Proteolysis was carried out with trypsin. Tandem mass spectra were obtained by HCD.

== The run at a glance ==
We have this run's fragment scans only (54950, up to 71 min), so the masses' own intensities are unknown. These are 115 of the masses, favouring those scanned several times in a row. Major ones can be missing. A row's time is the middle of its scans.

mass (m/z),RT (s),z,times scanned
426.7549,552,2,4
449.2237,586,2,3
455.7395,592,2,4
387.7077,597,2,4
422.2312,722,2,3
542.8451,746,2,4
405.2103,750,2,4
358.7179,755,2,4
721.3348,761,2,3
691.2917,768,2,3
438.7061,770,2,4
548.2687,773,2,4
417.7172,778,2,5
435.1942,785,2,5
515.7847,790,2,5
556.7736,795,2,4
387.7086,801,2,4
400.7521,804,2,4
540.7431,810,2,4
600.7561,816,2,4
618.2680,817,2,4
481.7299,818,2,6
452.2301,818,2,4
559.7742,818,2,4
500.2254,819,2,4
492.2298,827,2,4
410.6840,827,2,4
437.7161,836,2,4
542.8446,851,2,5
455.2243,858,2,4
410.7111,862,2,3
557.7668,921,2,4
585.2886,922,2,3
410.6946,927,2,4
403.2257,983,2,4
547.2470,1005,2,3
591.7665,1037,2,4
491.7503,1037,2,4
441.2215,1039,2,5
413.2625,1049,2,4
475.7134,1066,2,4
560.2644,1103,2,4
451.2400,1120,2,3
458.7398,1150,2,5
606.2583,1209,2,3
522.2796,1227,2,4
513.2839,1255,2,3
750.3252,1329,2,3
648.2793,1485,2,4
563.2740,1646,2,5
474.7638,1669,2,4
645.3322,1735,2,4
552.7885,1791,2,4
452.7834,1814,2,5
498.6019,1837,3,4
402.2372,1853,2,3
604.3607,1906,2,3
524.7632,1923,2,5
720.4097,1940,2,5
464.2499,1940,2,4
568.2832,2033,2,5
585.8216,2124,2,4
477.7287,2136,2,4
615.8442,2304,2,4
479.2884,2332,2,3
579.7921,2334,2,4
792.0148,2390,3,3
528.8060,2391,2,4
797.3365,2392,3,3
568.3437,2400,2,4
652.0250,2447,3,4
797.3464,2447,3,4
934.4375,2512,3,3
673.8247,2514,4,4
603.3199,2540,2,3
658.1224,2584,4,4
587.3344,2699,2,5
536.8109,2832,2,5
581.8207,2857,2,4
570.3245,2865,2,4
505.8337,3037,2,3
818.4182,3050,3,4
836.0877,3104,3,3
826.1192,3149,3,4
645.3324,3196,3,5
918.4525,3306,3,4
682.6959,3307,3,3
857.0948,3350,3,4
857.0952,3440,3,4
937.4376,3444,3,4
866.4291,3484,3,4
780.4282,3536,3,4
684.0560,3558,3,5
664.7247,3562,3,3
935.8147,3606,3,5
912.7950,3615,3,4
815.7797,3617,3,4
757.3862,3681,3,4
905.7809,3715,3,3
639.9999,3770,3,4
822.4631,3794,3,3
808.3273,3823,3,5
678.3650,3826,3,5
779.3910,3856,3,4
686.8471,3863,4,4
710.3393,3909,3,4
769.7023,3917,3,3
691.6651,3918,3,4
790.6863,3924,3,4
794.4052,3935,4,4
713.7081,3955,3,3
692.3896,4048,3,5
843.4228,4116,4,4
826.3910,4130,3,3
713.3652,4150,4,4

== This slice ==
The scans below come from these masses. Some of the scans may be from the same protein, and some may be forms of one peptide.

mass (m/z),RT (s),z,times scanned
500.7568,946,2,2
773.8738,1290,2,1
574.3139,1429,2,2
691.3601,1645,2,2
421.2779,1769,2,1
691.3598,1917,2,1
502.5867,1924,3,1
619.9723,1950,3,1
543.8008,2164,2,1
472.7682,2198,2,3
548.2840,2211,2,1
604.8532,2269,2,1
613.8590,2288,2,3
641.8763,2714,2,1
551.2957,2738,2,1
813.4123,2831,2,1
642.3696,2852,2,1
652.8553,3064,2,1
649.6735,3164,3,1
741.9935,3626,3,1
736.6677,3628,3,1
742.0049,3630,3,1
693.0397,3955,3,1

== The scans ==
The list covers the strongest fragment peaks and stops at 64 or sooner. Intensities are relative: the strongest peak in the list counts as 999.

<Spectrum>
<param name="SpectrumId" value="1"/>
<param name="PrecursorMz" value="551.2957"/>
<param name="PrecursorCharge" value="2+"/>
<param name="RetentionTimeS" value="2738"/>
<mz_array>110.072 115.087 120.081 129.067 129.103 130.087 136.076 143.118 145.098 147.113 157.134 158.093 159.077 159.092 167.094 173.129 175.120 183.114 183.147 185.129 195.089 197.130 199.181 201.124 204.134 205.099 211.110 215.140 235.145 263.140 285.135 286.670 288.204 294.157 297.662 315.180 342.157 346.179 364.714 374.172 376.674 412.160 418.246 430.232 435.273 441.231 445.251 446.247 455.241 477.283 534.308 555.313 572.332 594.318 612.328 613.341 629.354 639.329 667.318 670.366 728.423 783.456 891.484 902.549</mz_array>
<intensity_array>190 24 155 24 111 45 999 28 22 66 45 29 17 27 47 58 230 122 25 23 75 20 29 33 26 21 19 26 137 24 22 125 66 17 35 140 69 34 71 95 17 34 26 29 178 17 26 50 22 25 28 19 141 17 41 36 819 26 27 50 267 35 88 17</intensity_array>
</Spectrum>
Matched peaks: y1 = 175.120, y2 = 288.204, y3 = 435.273, y4 = 572.332, y4²⁺ = 286.670, y5 = 629.354, y5²⁺ = 315.180, y6 = 728.423, y6²⁺ = 364.714, y7 = 891.484, y7²⁺ = 446.247, b2 = 211.110, b3 = 374.172, b6 = 667.318, y1-NH3 = 158.093, y3-NH3 = 418.246, y5-NH3 = 612.328, b8-H2O²⁺ = 455.241, a2 = 183.114, a3 = 346.179, a6 = 639.329, GH-CO internal = 167.094, GH internal = 195.089, VY-CO internal = 235.145, VY internal = 263.140, HF internal = 285.135, VGH internal = 294.157, GHF internal = 342.157, H immonium = 110.072, F immonium = 120.081, Y immonium = 136.076
Proposed peptide: (-17.03)-QVYVGHFLR
ID confidence: 0.98

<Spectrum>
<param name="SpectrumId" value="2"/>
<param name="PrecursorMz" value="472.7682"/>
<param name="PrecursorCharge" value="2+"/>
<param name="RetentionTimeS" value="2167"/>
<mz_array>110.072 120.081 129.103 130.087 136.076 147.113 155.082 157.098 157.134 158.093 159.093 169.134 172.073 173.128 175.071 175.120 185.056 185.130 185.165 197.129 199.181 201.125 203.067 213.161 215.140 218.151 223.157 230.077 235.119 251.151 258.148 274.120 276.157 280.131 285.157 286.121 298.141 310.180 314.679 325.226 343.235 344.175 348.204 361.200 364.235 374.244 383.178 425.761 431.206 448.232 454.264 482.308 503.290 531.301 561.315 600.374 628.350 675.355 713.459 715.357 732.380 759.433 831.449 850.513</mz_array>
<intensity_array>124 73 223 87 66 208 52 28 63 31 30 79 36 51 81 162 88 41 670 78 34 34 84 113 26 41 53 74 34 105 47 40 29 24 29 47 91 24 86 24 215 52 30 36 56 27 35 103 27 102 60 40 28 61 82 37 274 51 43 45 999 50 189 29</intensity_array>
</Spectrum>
Matched peaks: y1 = 175.120, y2 = 361.200, y3 = 448.232, y4 = 561.315, y5 = 675.355, y6 = 732.380, y7 = 831.449, b2 = 213.161, y1-NH3 = 158.093, y2-NH3 = 344.175, y3-NH3 = 431.206, y6-NH3 = 715.357, a2 = 185.165, VG-CO internal = 129.103, VG internal = 157.098, GN internal = 172.073, LS-CO internal = 173.128, LS internal = 201.125, SW internal = 274.120, GNL internal = 285.157, W immonium = 159.093
Proposed peptide: LVGNLSWR
ID confidence: 0.99

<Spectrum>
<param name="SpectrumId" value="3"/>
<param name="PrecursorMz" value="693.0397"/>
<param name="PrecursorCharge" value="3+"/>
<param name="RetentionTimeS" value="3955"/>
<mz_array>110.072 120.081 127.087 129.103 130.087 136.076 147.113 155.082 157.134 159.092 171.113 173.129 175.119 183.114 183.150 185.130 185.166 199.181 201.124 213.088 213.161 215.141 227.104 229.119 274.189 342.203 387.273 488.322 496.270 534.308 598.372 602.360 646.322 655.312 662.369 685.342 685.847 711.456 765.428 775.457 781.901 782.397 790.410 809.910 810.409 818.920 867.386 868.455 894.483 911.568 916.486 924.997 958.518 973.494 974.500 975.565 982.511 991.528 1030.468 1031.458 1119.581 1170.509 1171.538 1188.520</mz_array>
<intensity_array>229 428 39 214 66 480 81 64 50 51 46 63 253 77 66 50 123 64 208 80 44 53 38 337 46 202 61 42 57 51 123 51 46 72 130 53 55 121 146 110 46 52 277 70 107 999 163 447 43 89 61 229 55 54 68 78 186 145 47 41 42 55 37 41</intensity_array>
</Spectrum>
Matched peaks: y1 = 175.119, y4 = 488.322, y5 = 602.360, y6 = 765.428, y8 = 991.528, y8²⁺ = 496.270, y9 = 1119.581, y11²⁺ = 685.342, y13²⁺ = 790.410, y14²⁺ = 818.920, y15²⁺ = 868.455, y16²⁺ = 924.997, y17²⁺ = 982.511, b2 = 229.119, b3 = 342.203, b9 = 958.518, y8-NH3 = 974.500, y13-NH3²⁺ = 781.901, y14-H2O²⁺ = 809.910, y14-NH3²⁺ = 810.409, y16-NH3²⁺ = 916.486, a2 = 201.124, GP-CO internal = 127.087, GP internal = 155.082, LV-CO internal = 185.166, LV internal = 213.161, PE internal = 227.104, Y immonium = 136.076, y11²⁺ M+1 = 685.847, y13-NH3²⁺ M+1 = 782.397
Proposed peptide: LDLVGPIVEQPEYNLLSR plus a sodium ion in place of a proton (+21.982 Da), site not determined
ID confidence: 0.90

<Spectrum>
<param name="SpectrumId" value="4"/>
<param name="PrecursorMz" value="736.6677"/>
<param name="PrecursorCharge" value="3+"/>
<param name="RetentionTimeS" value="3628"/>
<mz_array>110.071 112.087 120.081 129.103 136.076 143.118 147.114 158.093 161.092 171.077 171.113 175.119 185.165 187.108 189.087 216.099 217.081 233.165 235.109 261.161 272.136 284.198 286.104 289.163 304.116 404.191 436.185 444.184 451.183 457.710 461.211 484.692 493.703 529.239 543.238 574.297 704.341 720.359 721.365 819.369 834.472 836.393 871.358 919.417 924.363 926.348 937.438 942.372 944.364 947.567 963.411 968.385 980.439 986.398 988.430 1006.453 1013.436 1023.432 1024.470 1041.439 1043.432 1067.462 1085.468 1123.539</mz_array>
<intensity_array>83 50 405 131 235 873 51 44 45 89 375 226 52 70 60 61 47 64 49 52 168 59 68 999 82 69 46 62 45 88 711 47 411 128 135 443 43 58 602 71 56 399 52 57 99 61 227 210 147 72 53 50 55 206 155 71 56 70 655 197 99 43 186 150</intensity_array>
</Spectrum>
Matched peaks: y1 = 175.119, y2 = 289.163, y3 = 404.191, y4 = 461.211, y5 = 574.297, y6 = 721.365, y7 = 836.393, y8 = 937.438, y9 = 1024.470, y10 = 1123.539, b2 = 171.113, b3 = 284.198, y1-NH3 = 158.093, y2-NH3 = 272.136, y4-NH3 = 444.184, y6-NH3 = 704.341, y7-NH3 = 819.369, y9-H2O = 1006.453, b10-H2O = 1067.462, a2 = 143.118, ST-CO internal = 161.092, ST-H2O internal = 171.077, VS internal = 187.108, ST internal = 189.087, TD internal = 217.081, FI-CO internal = 233.165, FI internal = 261.161, STD-H2O internal = 286.104, STD internal = 304.116, GYTE internal = 451.183, R-NH3 immonium = 112.087, F immonium = 120.081, Y immonium = 136.076
Proposed peptide: GILGYTEDDVVSTDFIGDNR with a sodium ion in place of a proton (+21.982 Da) (unlocalised)
ID confidence: 0.45
Close rivals: GILGYTEDDVVSTDFLGDNR with a sodium ion in place of a proton (+21.982 Da); the site is not settled (confidence 0.45)
Leucine and isoleucine cannot be told apart here.

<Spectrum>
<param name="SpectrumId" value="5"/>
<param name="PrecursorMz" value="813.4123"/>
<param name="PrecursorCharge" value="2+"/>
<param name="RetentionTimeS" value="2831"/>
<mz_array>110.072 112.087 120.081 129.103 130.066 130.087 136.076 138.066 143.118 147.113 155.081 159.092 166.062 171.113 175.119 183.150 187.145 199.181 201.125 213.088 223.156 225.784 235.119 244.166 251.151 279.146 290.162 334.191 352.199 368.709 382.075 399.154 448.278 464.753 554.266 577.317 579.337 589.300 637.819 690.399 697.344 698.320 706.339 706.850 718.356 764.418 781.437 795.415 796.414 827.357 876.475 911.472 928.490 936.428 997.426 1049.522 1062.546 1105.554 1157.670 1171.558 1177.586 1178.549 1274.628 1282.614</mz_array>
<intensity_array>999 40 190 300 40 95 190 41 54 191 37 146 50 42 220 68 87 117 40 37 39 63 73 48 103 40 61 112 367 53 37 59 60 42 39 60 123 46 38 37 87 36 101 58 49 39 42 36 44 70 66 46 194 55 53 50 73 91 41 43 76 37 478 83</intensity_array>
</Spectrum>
Matched peaks: y1 = 147.113, y4 = 448.278, y5 = 577.317, y6 = 690.399, y7 = 876.475, y9 = 1062.546, y10 = 1177.586, y10²⁺ = 589.300, y11 = 1274.628, y11²⁺ = 637.819, y12²⁺ = 706.339, b3 = 352.199, b8 = 936.428, b9 = 1049.522, b10 = 1178.549, y1-H2O = 129.103, y1-NH3 = 130.087, y12-H2O²⁺ = 697.344, b3-H2O = 334.191, a2 = 187.145, PD internal = 213.088, LH-CO internal = 223.156, HP internal = 235.119, LH internal = 251.151, PDAD internal = 399.154, PDADWL internal = 698.320, H immonium = 110.072, W immonium = 159.092
Proposed peptide: TLHPDADWLESTLK
ID confidence: 0.99

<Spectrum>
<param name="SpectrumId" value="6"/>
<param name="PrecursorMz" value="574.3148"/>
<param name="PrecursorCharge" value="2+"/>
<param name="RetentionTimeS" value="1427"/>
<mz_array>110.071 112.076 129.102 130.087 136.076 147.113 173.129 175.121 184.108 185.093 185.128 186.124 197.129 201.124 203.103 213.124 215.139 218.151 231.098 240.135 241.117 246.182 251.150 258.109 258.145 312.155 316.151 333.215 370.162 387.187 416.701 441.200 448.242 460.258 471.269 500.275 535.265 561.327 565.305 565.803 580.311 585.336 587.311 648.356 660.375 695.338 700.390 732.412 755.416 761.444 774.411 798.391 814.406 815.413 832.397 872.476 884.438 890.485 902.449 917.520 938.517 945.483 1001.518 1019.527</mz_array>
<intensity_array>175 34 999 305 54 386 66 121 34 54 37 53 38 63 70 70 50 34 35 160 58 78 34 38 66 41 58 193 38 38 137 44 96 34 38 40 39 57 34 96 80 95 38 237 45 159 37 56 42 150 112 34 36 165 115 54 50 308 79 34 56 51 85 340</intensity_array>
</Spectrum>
Matched peaks: y1 = 147.113, y2 = 246.182, y3 = 333.215, y4 = 448.242, y5 = 561.327, y6 = 648.356, y7 = 761.444, y8 = 890.485, y9 = 1019.527, b2 = 258.145, b3 = 387.187, b4 = 500.275, b5 = 587.311, b6 = 700.390, b7 = 815.413, b8 = 902.449, b9 = 1001.518, y1-H2O = 129.102, y1-NH3 = 130.087, y8-H2O = 872.476, b2-H2O = 240.135, b2-NH3 = 241.117, b3-NH3 = 370.162, b7-NH3 = 798.391, b8-H2O = 884.438, precursor-H2O²⁺ = 565.305, precursor-NH3²⁺ = 565.803, LS-CO internal = 173.129, LS internal = 201.124, SLD internal = 316.151
Proposed peptide: KEELSLDSVK
ID confidence: 0.99
Another precursor seems to contribute: TTLHDLYER (2+, m/z 574.29): y1 = 175.121, b2 = 203.103, y4 = 580.311, y5 = 695.338, y6 = 832.397, y7 = 945.483

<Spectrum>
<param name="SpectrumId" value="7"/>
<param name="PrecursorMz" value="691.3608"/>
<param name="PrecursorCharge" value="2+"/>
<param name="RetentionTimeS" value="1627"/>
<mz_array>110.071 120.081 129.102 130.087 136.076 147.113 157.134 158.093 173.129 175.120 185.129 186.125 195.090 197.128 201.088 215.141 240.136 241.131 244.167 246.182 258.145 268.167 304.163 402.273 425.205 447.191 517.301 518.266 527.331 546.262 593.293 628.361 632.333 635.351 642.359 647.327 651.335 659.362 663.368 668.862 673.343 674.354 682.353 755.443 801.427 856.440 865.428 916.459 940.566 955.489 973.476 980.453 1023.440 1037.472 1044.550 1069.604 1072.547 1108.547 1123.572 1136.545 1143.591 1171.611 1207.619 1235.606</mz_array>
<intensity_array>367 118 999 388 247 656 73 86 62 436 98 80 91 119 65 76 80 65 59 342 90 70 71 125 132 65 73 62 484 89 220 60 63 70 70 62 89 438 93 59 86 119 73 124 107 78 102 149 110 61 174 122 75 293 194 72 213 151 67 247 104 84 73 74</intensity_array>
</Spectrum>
Matched peaks: y1 = 147.113, y2 = 246.182, y4 = 402.273, y5 = 517.301, y6 = 632.333, b5 = 651.335, b7 = 865.428, b8 = 980.453, b9 = 1037.472, b10 = 1136.545, b11 = 1235.606, y1-H2O = 129.102, y1-NH3 = 130.087, y10-H2O = 1044.550, y11-H2O = 1207.619, b7-CH4SO = 801.427, b8-CH4SO = 916.459, b9-CH4SO = 973.476, b10-CH4SO = 1072.547, b11-CH4SO = 1171.611, a10 = 1108.547, precursor-CH4SO²⁺ = 659.362, precursor-H2O²⁺ = 682.353, Y immonium = 136.076
Proposed peptide: RYAM(+15.99)LVDDGVVK
ID confidence: 0.99

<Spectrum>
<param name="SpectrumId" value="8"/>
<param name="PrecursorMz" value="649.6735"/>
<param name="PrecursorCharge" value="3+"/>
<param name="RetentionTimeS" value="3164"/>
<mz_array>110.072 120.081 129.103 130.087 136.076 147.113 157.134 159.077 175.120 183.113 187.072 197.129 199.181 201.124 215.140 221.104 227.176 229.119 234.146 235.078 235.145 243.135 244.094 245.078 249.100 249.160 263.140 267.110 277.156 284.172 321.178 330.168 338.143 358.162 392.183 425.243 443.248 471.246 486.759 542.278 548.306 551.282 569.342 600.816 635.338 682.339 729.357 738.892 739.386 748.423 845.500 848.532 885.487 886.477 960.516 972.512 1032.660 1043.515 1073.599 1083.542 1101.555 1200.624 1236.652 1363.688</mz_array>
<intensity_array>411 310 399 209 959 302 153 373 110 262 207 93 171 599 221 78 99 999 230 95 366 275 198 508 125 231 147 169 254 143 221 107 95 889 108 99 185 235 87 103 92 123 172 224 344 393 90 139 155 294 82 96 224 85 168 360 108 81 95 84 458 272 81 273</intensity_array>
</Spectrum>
Matched peaks: y1 = 147.113, y2 = 234.146, y3 = 321.178, y5 = 548.306, y6 = 635.338, y7 = 748.423, y8 = 885.487, y8²⁺ = 443.248, y9 = 972.512, y9²⁺ = 486.759, y10 = 1101.555, y10²⁺ = 551.282, y11 = 1200.624, y11²⁺ = 600.816, y12 = 1363.688, y13²⁺ = 738.892, b2 = 229.119, b3 = 358.162, b4 = 471.246, y1-H2O = 129.103, y1-NH3 = 130.087, y10-H2O = 1083.542, y10-H2O²⁺ = 542.278, a2 = 201.124, a3 = 330.168, LI-CO internal = 199.181, EL-CO internal = 215.140, LI internal = 227.176, YV-CO internal = 235.145, EL internal = 243.135, DE internal = 245.078, IY-CO internal = 249.160, YV internal = 263.140, IY internal = 277.156, YVE internal = 392.183, H immonium = 110.072, Y immonium = 136.076
Proposed peptide: LDELIYVESHLSNLSSK
ID confidence: 0.99

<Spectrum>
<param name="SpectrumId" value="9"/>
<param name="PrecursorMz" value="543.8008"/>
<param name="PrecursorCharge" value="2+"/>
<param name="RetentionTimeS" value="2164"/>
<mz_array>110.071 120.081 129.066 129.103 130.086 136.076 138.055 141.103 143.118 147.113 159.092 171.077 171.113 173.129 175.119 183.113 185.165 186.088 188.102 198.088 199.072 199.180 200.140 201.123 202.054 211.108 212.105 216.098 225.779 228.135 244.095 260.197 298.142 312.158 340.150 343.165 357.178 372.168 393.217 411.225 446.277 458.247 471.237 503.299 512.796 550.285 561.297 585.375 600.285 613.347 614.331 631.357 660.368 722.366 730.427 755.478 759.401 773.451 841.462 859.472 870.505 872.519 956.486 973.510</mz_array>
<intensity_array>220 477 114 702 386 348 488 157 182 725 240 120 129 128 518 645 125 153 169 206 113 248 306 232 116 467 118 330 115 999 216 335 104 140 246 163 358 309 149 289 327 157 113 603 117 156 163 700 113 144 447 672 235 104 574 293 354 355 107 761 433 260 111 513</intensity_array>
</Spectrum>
Matched peaks: y1 = 147.113, y2 = 260.197, y3 = 446.277, y4 = 503.299, y5 = 631.357, y6 = 730.427, y7 = 859.472, y8 = 973.510, b2 = 228.135, b3 = 357.178, y1-H2O = 129.103, y1-NH3 = 130.086, y5-NH3 = 614.331, y7-H2O = 841.462, y8-NH3 = 956.486, b2-NH3 = 211.108, b3-NH3 = 340.150, a2 = 200.140, QG internal = 186.088, NE-CO internal = 216.098, NE internal = 244.095, NEV internal = 343.165, QGW internal = 372.168, VQGW internal = 471.237, W immonium = 159.092
Proposed peptide: LNEVQGWIK
ID confidence: 0.99

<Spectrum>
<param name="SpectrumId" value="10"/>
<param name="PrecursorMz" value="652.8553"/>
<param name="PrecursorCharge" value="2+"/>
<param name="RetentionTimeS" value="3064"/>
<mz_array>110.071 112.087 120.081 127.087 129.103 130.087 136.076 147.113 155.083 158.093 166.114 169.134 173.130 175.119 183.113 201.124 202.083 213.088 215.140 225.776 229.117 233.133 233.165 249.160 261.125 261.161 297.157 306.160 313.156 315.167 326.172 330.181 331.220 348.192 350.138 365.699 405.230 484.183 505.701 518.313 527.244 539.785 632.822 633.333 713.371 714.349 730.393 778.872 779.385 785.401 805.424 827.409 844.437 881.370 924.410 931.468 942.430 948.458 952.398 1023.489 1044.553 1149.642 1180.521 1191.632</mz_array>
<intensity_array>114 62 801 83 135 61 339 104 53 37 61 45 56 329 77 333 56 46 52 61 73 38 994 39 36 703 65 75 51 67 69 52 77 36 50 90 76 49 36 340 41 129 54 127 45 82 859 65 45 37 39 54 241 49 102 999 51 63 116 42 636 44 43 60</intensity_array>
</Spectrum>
Matched peaks: y1 = 175.119, y2 = 306.160, y3 = 405.230, y4 = 518.313, y6 = 730.393, y6²⁺ = 365.699, y7 = 844.437, y8 = 931.468, y9 = 1044.553, y10 = 1191.632, b2 = 261.161, y1-NH3 = 158.093, y6-NH3 = 713.371, y7-NH3 = 827.409, a2 = 233.165, IS-CO internal = 173.130, IS-H2O internal = 183.113, IS internal = 201.124, SN internal = 202.083, PD internal = 213.088, DL internal = 229.117, ISN-H2O internal = 297.157, ISN internal = 315.167, PDL internal = 326.172, FIS-H2O internal = 330.181, FIS internal = 348.192, R-NH3 immonium = 112.087, F immonium = 120.081
Proposed peptide: LFISNPDLVMR
ID confidence: 0.99

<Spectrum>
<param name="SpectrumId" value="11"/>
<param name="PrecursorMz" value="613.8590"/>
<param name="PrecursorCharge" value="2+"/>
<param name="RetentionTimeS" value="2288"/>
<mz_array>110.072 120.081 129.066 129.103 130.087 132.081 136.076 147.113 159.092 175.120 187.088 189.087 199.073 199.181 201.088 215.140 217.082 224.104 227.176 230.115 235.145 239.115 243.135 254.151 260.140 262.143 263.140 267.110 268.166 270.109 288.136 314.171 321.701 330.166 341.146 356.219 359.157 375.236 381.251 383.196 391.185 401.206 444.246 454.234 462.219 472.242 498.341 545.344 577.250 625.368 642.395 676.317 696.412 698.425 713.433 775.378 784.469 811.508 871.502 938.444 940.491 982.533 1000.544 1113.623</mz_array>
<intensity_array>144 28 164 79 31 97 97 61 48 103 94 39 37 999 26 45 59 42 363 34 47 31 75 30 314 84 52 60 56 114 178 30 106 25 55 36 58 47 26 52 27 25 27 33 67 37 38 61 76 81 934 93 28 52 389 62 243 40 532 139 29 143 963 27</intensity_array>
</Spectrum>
Matched peaks: y1 = 175.120, y3 = 375.236, y5 = 545.344, y6 = 642.395, y6²⁺ = 321.701, y7 = 713.433, y8 = 784.469, y9 = 871.502, y10 = 1000.544, y11 = 1113.623, b2 = 227.176, b3 = 356.219, y6-NH3 = 625.368, y7-NH3 = 696.412, y10-H2O = 982.533, a2 = 199.181, ES-CO internal = 189.087, ES-H2O internal = 199.073, IE-CO internal = 215.140, ES internal = 217.082, SAA internal = 230.115, IE internal = 243.135, PGI internal = 268.166, IES internal = 330.166, ESAA internal = 359.157, PGII internal = 381.251, IESA internal = 401.206
Proposed peptide: LIESAAPGIISR
ID confidence: 0.99
Another precursor seems to contribute: TWYVVDAEDK (2+, m/z 613.29): y1 = 147.113, y2 = 262.143, b2 = 288.136, y3 = 391.185, y4 = 462.219, y5 = 577.250, y6 = 676.317, y8 = 938.444

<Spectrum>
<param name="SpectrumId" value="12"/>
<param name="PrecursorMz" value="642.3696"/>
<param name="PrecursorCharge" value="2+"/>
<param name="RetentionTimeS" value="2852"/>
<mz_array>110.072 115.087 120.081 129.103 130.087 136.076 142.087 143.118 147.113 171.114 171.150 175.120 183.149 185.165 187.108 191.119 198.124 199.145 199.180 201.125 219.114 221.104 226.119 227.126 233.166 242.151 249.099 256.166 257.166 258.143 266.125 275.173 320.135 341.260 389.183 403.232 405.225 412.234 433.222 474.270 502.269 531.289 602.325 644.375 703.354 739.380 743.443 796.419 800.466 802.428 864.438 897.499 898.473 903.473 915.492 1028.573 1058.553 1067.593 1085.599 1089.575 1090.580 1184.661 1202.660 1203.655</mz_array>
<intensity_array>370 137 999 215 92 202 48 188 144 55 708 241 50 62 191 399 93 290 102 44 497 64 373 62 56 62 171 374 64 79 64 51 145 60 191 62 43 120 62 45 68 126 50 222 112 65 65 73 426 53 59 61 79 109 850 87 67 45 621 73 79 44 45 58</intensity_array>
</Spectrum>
Matched peaks: y1 = 175.120, y3 = 403.232, y4 = 531.289, y5 = 644.375, y6 = 743.443, y7 = 800.466, y8 = 915.492, y9 = 1028.573, y10 = 1085.599, y11 = 1184.661, b2 = 199.145, b3 = 256.166, y8-NH3 = 898.473, y10-H2O = 1067.593, a2 = 171.150
Proposed peptide: VVGLN(+0.98)GVLQVER
ID confidence: 0.99

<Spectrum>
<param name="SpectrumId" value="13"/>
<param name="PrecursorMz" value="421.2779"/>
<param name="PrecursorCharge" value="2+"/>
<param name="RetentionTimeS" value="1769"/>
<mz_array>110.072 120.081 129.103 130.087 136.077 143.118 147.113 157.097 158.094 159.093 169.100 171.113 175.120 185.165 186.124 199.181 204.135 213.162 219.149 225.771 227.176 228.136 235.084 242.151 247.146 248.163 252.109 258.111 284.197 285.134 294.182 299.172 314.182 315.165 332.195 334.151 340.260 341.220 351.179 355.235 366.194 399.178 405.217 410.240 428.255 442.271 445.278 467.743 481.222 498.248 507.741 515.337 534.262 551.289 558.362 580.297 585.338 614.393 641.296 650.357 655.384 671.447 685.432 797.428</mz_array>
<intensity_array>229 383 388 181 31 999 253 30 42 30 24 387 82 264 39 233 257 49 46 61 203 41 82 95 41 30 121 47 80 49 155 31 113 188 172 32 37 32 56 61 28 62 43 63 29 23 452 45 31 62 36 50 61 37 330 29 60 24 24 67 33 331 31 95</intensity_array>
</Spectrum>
Matched peaks: y1 = 147.113, y2 = 204.135, y3 = 332.195, y4 = 445.278, y5 = 558.362, y6 = 671.447, b2 = 171.113, b3 = 284.197, y1-H2O = 129.103, y1-NH3 = 130.087, y2-H2O = 186.124, y3-H2O = 314.182, y3-NH3 = 315.165, y4-NH3 = 428.255, a2 = 143.118, VI-CO internal = 185.165, II-CO internal = 199.181, VI internal = 213.162, II internal = 227.176, LQ internal = 242.151, LQG internal = 299.172, IIL internal = 340.260, ILQ internal = 355.235
Proposed peptide: AVIILQGK
ID confidence: 0.90

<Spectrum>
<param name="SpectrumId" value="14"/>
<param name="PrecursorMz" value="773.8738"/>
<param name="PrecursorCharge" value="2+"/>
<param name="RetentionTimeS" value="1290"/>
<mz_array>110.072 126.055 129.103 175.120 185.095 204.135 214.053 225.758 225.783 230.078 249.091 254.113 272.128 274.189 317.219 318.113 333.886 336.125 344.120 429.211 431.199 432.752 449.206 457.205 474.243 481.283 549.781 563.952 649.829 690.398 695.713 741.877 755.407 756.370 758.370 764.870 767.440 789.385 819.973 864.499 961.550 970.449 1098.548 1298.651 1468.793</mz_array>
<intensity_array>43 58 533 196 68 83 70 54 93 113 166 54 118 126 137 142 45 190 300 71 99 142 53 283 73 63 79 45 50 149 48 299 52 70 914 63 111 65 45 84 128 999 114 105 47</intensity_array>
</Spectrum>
Matched peaks: y1 = 175.120, y2 = 274.189, y6 = 758.370, y8 = 970.449, y9 = 1098.548, y9²⁺ = 549.781, y11 = 1298.651, y11²⁺ = 649.829, b2 = 249.091, b3 = 336.125, b4 = 449.206, b7 = 789.385, b2-CH4SO = 185.095, b3-CH4SO = 272.128, b3-H2O = 318.113, b4-H2O = 431.199, precursor-CH4SO²⁺ = 741.877, precursor-H2O²⁺ = 764.870
Proposed peptide: TM(+15.99)SLKPDPEEEVR
ID confidence: 0.99

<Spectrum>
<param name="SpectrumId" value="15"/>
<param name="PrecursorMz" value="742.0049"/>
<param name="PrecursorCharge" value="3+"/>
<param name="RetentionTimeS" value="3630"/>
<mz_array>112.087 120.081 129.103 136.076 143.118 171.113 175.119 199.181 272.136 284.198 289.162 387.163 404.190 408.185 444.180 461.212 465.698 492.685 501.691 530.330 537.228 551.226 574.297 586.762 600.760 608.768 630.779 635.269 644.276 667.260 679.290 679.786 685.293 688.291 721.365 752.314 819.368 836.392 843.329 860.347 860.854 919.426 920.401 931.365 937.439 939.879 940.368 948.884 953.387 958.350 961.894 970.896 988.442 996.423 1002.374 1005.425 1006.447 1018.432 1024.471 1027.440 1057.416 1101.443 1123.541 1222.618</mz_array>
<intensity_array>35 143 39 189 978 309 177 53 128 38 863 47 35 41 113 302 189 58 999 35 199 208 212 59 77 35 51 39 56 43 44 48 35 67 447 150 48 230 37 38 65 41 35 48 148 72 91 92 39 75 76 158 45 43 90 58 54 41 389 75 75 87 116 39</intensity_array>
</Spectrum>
Matched peaks: y1 = 175.119, y2 = 289.162, y3 = 404.190, y4 = 461.212, y5 = 574.297, y6 = 721.365, y7 = 836.392, y8 = 937.439, y9 = 1024.471, y10 = 1123.541, y11 = 1222.618, y15²⁺ = 860.854, y17²⁺ = 970.896, y18²⁺ = 1027.440, y18³⁺ = 685.293, b2 = 171.113, b3 = 284.198, b10 = 1101.443, y2-NH3 = 272.136, y3-NH3 = 387.163, y7-NH3 = 819.368, y8-H2O = 919.426, y17-H2O²⁺ = 961.894, y18-H2O²⁺ = 1018.432, a2 = 143.118, R-NH3 immonium = 112.087, F immonium = 120.081, Y immonium = 136.076
Proposed peptide: GILGYTEDDVVSTDFIGDNR + a potassium ion in place of a proton (+37.956 Da) (site open)
ID confidence: 0.45
Close rivals: GILGYTEDDVVSTDFLGDNR + a potassium ion in place of a proton (+37.956 Da) (site open) (confidence 0.45)
Leucine and isoleucine cannot be told apart here.

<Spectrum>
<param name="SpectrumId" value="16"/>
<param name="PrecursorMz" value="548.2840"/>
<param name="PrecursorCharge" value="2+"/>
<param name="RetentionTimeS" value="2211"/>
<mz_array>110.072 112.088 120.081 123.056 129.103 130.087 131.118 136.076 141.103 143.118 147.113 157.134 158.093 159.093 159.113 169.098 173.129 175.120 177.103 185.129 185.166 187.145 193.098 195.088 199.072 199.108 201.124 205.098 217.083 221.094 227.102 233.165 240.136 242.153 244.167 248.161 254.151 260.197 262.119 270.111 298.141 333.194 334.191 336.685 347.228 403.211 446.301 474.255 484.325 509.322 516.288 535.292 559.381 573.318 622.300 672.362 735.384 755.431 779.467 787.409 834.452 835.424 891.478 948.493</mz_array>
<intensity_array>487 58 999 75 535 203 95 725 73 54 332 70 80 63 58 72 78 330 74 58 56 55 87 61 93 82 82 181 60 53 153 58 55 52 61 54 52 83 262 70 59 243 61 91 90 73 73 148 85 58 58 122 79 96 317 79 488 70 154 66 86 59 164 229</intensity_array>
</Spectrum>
Matched peaks: y1 = 175.120, y5 = 622.300, y6 = 735.384, y7 = 834.452, y8 = 891.478, y9 = 948.493, b2 = 205.098, b3 = 262.119, y1-NH3 = 158.093, a2 = 177.103, R-NH3 immonium = 112.088, F immonium = 120.081
Proposed peptide: FGGVLSQMTR
ID confidence: 0.99

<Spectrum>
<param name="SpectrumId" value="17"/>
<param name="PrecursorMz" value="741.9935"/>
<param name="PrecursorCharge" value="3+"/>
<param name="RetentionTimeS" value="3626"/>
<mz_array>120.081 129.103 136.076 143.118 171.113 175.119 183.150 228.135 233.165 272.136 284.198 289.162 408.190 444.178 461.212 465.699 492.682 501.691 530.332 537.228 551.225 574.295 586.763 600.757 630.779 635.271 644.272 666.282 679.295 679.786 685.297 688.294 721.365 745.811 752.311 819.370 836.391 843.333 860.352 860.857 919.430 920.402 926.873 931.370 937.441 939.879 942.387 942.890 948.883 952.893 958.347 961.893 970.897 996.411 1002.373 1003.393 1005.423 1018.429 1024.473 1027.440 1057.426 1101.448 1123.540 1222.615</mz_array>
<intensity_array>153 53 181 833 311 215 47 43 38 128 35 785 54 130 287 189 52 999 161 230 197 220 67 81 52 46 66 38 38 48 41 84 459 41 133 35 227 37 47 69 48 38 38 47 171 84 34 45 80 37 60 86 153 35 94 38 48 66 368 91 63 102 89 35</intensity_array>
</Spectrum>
Matched peaks: y1 = 175.119, y2 = 289.162, y4 = 461.212, y5 = 574.295, y6 = 721.365, y7 = 836.391, y8 = 937.441, y9 = 1024.473, y10 = 1123.540, y11 = 1222.615, y13²⁺ = 745.811, y15²⁺ = 860.857, y16²⁺ = 942.387, y17²⁺ = 970.897, y18²⁺ = 1027.440, y18³⁺ = 685.297, b2 = 171.113, b3 = 284.198, b9 = 1002.373, b10 = 1101.448, y2-NH3 = 272.136, y7-NH3 = 819.370, y8-H2O = 919.430, y17-H2O²⁺ = 961.893, y18-H2O²⁺ = 1018.429, a2 = 143.118, F immonium = 120.081, Y immonium = 136.076, y16²⁺ M+1 = 942.890
Proposed peptide: GILGYTEDDVVSTDFIGDNR plus a calcium ion in place of two protons (+37.947 Da), site not determined
ID confidence: 0.45
Close rivals: GILGYTEDDVVSTDFLGDNR plus a calcium ion in place of two protons (+37.947 Da), site not determined (confidence 0.45)
Leucine and isoleucine cannot be told apart here.

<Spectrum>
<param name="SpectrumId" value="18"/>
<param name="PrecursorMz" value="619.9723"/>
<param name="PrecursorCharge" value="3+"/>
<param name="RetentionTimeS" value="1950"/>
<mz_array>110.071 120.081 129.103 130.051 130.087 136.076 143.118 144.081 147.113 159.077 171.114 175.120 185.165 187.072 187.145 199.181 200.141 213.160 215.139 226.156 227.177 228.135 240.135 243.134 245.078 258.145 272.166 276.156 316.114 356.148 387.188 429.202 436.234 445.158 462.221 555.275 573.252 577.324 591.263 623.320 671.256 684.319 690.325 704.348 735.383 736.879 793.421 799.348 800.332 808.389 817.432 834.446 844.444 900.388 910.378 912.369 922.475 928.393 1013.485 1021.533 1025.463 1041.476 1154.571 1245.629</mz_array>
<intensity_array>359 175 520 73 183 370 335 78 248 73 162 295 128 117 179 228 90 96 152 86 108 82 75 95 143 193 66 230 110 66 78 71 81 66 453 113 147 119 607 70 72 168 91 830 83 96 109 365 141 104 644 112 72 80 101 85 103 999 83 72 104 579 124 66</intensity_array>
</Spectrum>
Matched peaks: y1 = 147.113, y2 = 276.156, y4 = 462.221, y5 = 591.263, y6 = 704.348, y7 = 817.432, b2 = 226.156, b5 = 555.275, b6 = 684.319, b7 = 799.348, b8 = 928.393, b9 = 1041.476, b10 = 1154.571, y1-H2O = 129.103, y1-NH3 = 130.087, y2-H2O = 258.145, y3-H2O = 387.188, y5-H2O = 573.252, b8-H2O = 910.378, a9 = 1013.485, EG-CO internal = 159.077, EG internal = 187.072, IL-CO internal = 199.181, EI-CO internal = 215.139, IL internal = 227.177, EI internal = 243.134, ED internal = 245.078, AED internal = 316.114, PEE internal = 356.148, LEGE internal = 429.202, EAED internal = 445.158, PEEAED internal = 671.256
Proposed peptide: KPEEAEDEILLEGEEK
ID confidence: 0.75

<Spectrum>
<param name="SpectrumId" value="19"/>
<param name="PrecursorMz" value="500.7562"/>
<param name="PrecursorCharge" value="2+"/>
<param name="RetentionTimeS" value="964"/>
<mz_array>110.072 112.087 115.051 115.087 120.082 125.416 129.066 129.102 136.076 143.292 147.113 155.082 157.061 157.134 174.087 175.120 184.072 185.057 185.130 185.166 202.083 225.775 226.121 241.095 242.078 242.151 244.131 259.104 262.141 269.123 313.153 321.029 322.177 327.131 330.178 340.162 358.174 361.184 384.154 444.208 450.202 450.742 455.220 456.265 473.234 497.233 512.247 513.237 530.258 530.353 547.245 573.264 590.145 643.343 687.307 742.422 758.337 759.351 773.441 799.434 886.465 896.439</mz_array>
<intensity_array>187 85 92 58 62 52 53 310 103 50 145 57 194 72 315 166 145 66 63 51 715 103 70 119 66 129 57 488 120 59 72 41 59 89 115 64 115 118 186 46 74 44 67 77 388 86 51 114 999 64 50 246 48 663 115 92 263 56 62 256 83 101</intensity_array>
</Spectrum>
Matched peaks: y1 = 147.113, y2 = 262.141, y4 = 473.234, y5 = 530.258, y6 = 643.343, y6²⁺ = 322.177, y8 = 799.434, y9 = 886.465, b2 = 202.083, b3 = 259.104, b4 = 358.174, y1-H2O = 129.102, y2-H2O = 244.131, y4-H2O = 455.220, y5-H2O = 512.247, y5-NH3 = 513.237, b2-H2O = 184.072, b2-NH3 = 185.057, b3-H2O = 241.095, b3-NH3 = 242.078, b4-H2O = 340.162, a2 = 174.087, a4 = 330.178, GP internal = 155.082, GPN internal = 269.123, PND internal = 327.131, GPND internal = 384.154
Proposed peptide: NSGVIGPNDK
ID confidence: 0.99

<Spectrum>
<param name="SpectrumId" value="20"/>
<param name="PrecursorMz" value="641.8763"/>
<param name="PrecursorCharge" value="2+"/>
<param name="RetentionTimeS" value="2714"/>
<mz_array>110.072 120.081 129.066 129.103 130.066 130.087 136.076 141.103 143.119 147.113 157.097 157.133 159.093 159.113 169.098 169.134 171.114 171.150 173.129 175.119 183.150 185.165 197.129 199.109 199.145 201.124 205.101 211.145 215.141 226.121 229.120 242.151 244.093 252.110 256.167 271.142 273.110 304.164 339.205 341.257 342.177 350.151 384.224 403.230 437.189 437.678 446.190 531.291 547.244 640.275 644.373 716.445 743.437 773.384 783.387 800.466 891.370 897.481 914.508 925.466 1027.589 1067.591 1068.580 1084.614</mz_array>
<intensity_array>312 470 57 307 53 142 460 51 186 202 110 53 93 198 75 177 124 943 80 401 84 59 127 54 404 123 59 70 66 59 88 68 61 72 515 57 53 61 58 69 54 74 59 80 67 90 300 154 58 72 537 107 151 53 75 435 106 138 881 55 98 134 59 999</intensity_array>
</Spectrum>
Relative to scan 12, the neutral mass is about 0.99 Da lighter. The peaks in common include scan 12's b2, b3, y1, y3, y4, y5, y6 and y7. Shifted by that mass: that scan's y8 to 914.508, y9 to 1027.589, y10 to 1084.614.
Matched peaks: y1 = 175.119, y2 = 304.164, y3 = 403.230, y4 = 531.291, y5 = 644.373, y6 = 743.437, y7 = 800.466, y8 = 914.508, y9 = 1027.589, y10 = 1084.614, b2 = 199.145, b3 = 256.167, y8-NH3 = 897.481, y10-NH3 = 1067.591, a2 = 171.150, VG-CO internal = 129.103, GL-CO internal = 143.119, VG internal = 157.097, GL internal = 171.114, VE-CO internal = 201.124, VE internal = 229.120, LQ internal = 242.151, NGV internal = 271.142, GLNG internal = 342.177, VGLN internal = 384.224
Proposed peptide: VVGLNGVLQVER
ID confidence: 0.99

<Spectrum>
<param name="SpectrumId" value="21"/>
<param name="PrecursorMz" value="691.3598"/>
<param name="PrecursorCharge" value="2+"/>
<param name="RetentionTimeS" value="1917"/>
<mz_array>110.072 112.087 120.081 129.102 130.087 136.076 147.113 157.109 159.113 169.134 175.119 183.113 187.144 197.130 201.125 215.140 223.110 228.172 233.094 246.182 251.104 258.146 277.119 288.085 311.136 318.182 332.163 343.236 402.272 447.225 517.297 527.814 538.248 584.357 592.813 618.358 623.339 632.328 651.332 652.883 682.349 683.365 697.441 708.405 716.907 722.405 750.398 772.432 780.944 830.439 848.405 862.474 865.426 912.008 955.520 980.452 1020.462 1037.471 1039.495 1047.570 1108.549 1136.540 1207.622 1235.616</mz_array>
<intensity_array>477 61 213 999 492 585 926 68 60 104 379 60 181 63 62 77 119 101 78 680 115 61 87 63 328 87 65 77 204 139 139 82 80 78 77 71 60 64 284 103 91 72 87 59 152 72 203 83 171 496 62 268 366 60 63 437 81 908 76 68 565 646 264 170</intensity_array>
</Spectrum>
Same precursor as scan 7, but 5 min later. The peaks in common include that scan's b9, b10, b11, y1, y2, y4, y5 and y6.
Matched peaks: y1 = 147.113, y2 = 246.182, y4 = 402.272, y5 = 517.297, y6 = 632.328, b4 = 538.248, b5 = 651.332, b6 = 750.398, b7 = 865.426, b8 = 980.452, b9 = 1037.471, b10 = 1136.540, b11 = 1235.616, y1-H2O = 129.102, y1-NH3 = 130.087, y2-H2O = 228.172, b7-NH3 = 848.405, a5 = 623.339, a6 = 722.405, a10 = 1108.549, a11 = 1207.622, precursor-H2O²⁺ = 682.349, DDG internal = 288.085, AM(+15.99)L internal = 332.163, R-NH3 immonium = 112.087, Y immonium = 136.076
Proposed peptide: RYAM(+15.99)LVDDGVVK
ID confidence: 0.99

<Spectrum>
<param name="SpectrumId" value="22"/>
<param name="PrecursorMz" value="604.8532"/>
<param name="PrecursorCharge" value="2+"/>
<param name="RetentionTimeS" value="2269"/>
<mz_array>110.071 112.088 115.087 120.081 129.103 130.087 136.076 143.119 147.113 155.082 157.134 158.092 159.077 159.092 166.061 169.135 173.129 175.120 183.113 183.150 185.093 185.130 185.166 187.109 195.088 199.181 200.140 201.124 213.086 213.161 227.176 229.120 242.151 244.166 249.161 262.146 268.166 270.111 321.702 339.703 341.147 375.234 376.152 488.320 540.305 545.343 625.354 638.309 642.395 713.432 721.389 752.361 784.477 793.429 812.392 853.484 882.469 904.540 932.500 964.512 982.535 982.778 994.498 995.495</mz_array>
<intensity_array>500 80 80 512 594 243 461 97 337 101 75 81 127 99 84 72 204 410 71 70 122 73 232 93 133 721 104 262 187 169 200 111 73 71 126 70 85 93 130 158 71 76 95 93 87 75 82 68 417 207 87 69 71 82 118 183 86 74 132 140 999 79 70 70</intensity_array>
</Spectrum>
Relative to scan 11, this peptide measures about 18.01 Da lighter. Recurring here: scan 11's b2, y1, y3, y5, y6, y6²⁺, y7 and y8. Shifted by that mass: that scan's y9 to 853.484, y10 to 982.535.
Matched peaks: y1 = 175.120, y3 = 375.234, y4 = 488.320, y5 = 545.343, y6 = 642.395, y6²⁺ = 321.702, y7 = 713.432, y8 = 784.477, y9 = 853.484, y10 = 982.535, b2 = 227.176, b8 = 721.389, y1-NH3 = 158.092, a2 = 199.181, PGI internal = 268.166, ES(-18.01)A internal = 270.111, ES(-18.01)AA internal = 341.147, R-NH3 immonium = 112.088
Proposed peptide: LIES(-18.01)AAPGIISR
ID confidence: 0.90

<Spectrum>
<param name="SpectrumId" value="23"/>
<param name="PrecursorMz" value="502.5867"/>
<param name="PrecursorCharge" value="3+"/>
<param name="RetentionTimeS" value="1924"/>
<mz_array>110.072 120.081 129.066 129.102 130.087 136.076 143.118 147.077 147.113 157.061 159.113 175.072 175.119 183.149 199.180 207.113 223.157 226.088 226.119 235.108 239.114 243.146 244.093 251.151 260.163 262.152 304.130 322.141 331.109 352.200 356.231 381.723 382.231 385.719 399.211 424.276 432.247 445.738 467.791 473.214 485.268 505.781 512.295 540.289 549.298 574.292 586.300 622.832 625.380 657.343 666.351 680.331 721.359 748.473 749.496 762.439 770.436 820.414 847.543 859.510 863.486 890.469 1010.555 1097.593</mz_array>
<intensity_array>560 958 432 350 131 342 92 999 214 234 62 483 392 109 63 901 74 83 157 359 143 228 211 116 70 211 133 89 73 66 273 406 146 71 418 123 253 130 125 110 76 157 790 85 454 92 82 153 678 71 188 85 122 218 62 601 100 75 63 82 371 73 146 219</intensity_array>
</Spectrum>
Matched peaks: y1 = 175.119, y2 = 262.152, y3 = 399.211, y4 = 512.295, y5 = 625.380, y6 = 762.439, y6²⁺ = 381.723, y7 = 863.486, y7²⁺ = 432.247, y8 = 1010.555, y8²⁺ = 505.781, y9 = 1097.593, y9²⁺ = 549.298, y10²⁺ = 622.832, y11²⁺ = 666.351, b2 = 175.072, y9-H2O²⁺ = 540.289, y11-H2O²⁺ = 657.343, b2-H2O = 157.061, b3-H2O = 244.093, a2 = 147.077, SF-CO internal = 207.113, HI-CO internal = 223.157, SF internal = 235.108, TH internal = 239.114, HI internal = 251.151, SSF-H2O internal = 304.130, SSF internal = 322.141, THI internal = 352.200, SFTH internal = 473.214, H immonium = 110.072, F immonium = 120.081
Proposed peptide: SSSFSFTHILHSR
ID confidence: 0.50
Close rivals: SSSFSFTHLLHSR (confidence 0.50)
Leucine and isoleucine cannot be told apart here.

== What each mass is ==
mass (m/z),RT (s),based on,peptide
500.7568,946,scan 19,NSGVIGPNDK
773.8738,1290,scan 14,TM(+15.99)SLKPDPEEEVR
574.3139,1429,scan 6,KEELSLDSVK
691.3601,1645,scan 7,RYAM(+15.99)LVDDGVVK
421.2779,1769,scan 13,AVIILQGK
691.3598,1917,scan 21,RYAM(+15.99)LVDDGVVK
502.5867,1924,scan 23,SSSFSFTHILHSR (I or L uncertain)
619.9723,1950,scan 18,KPEEAEDEILLEGEEK (uncertain)
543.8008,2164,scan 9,LNEVQGWIK
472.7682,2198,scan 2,LVGNLSWR
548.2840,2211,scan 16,FGGVLSQMTR
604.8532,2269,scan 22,LIES(-18.01)AAPGIISR
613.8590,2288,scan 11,LIESAAPGIISR
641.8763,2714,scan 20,VVGLNGVLQVER
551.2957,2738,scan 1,(-17.03)-QVYVGHFLR
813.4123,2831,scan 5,TLHPDADWLESTLK
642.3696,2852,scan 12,VVGLN(+0.98)GVLQVER
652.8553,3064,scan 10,LFISNPDLVMR
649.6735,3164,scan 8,LDELIYVESHLSNLSSK
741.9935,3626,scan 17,GILGYTEDDVVSTDFIGDNR with a calcium ion in place of two protons (+37.947 Da) (unlocalised) (I or L uncertain)
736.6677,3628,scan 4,"GILGYTEDDVVSTDFIGDNR, carrying a sodium ion in place of a proton (+21.982 Da) at an undetermined site (I or L uncertain)"
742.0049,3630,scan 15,"GILGYTEDDVVSTDFIGDNR, carrying a potassium ion in place of a proton (+37.956 Da) at an undetermined site (I or L uncertain)"
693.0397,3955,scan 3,"LDLVGPIVEQPEYNLLSR plus a sodium ion in place of a proton (+21.982 Da), site not determined"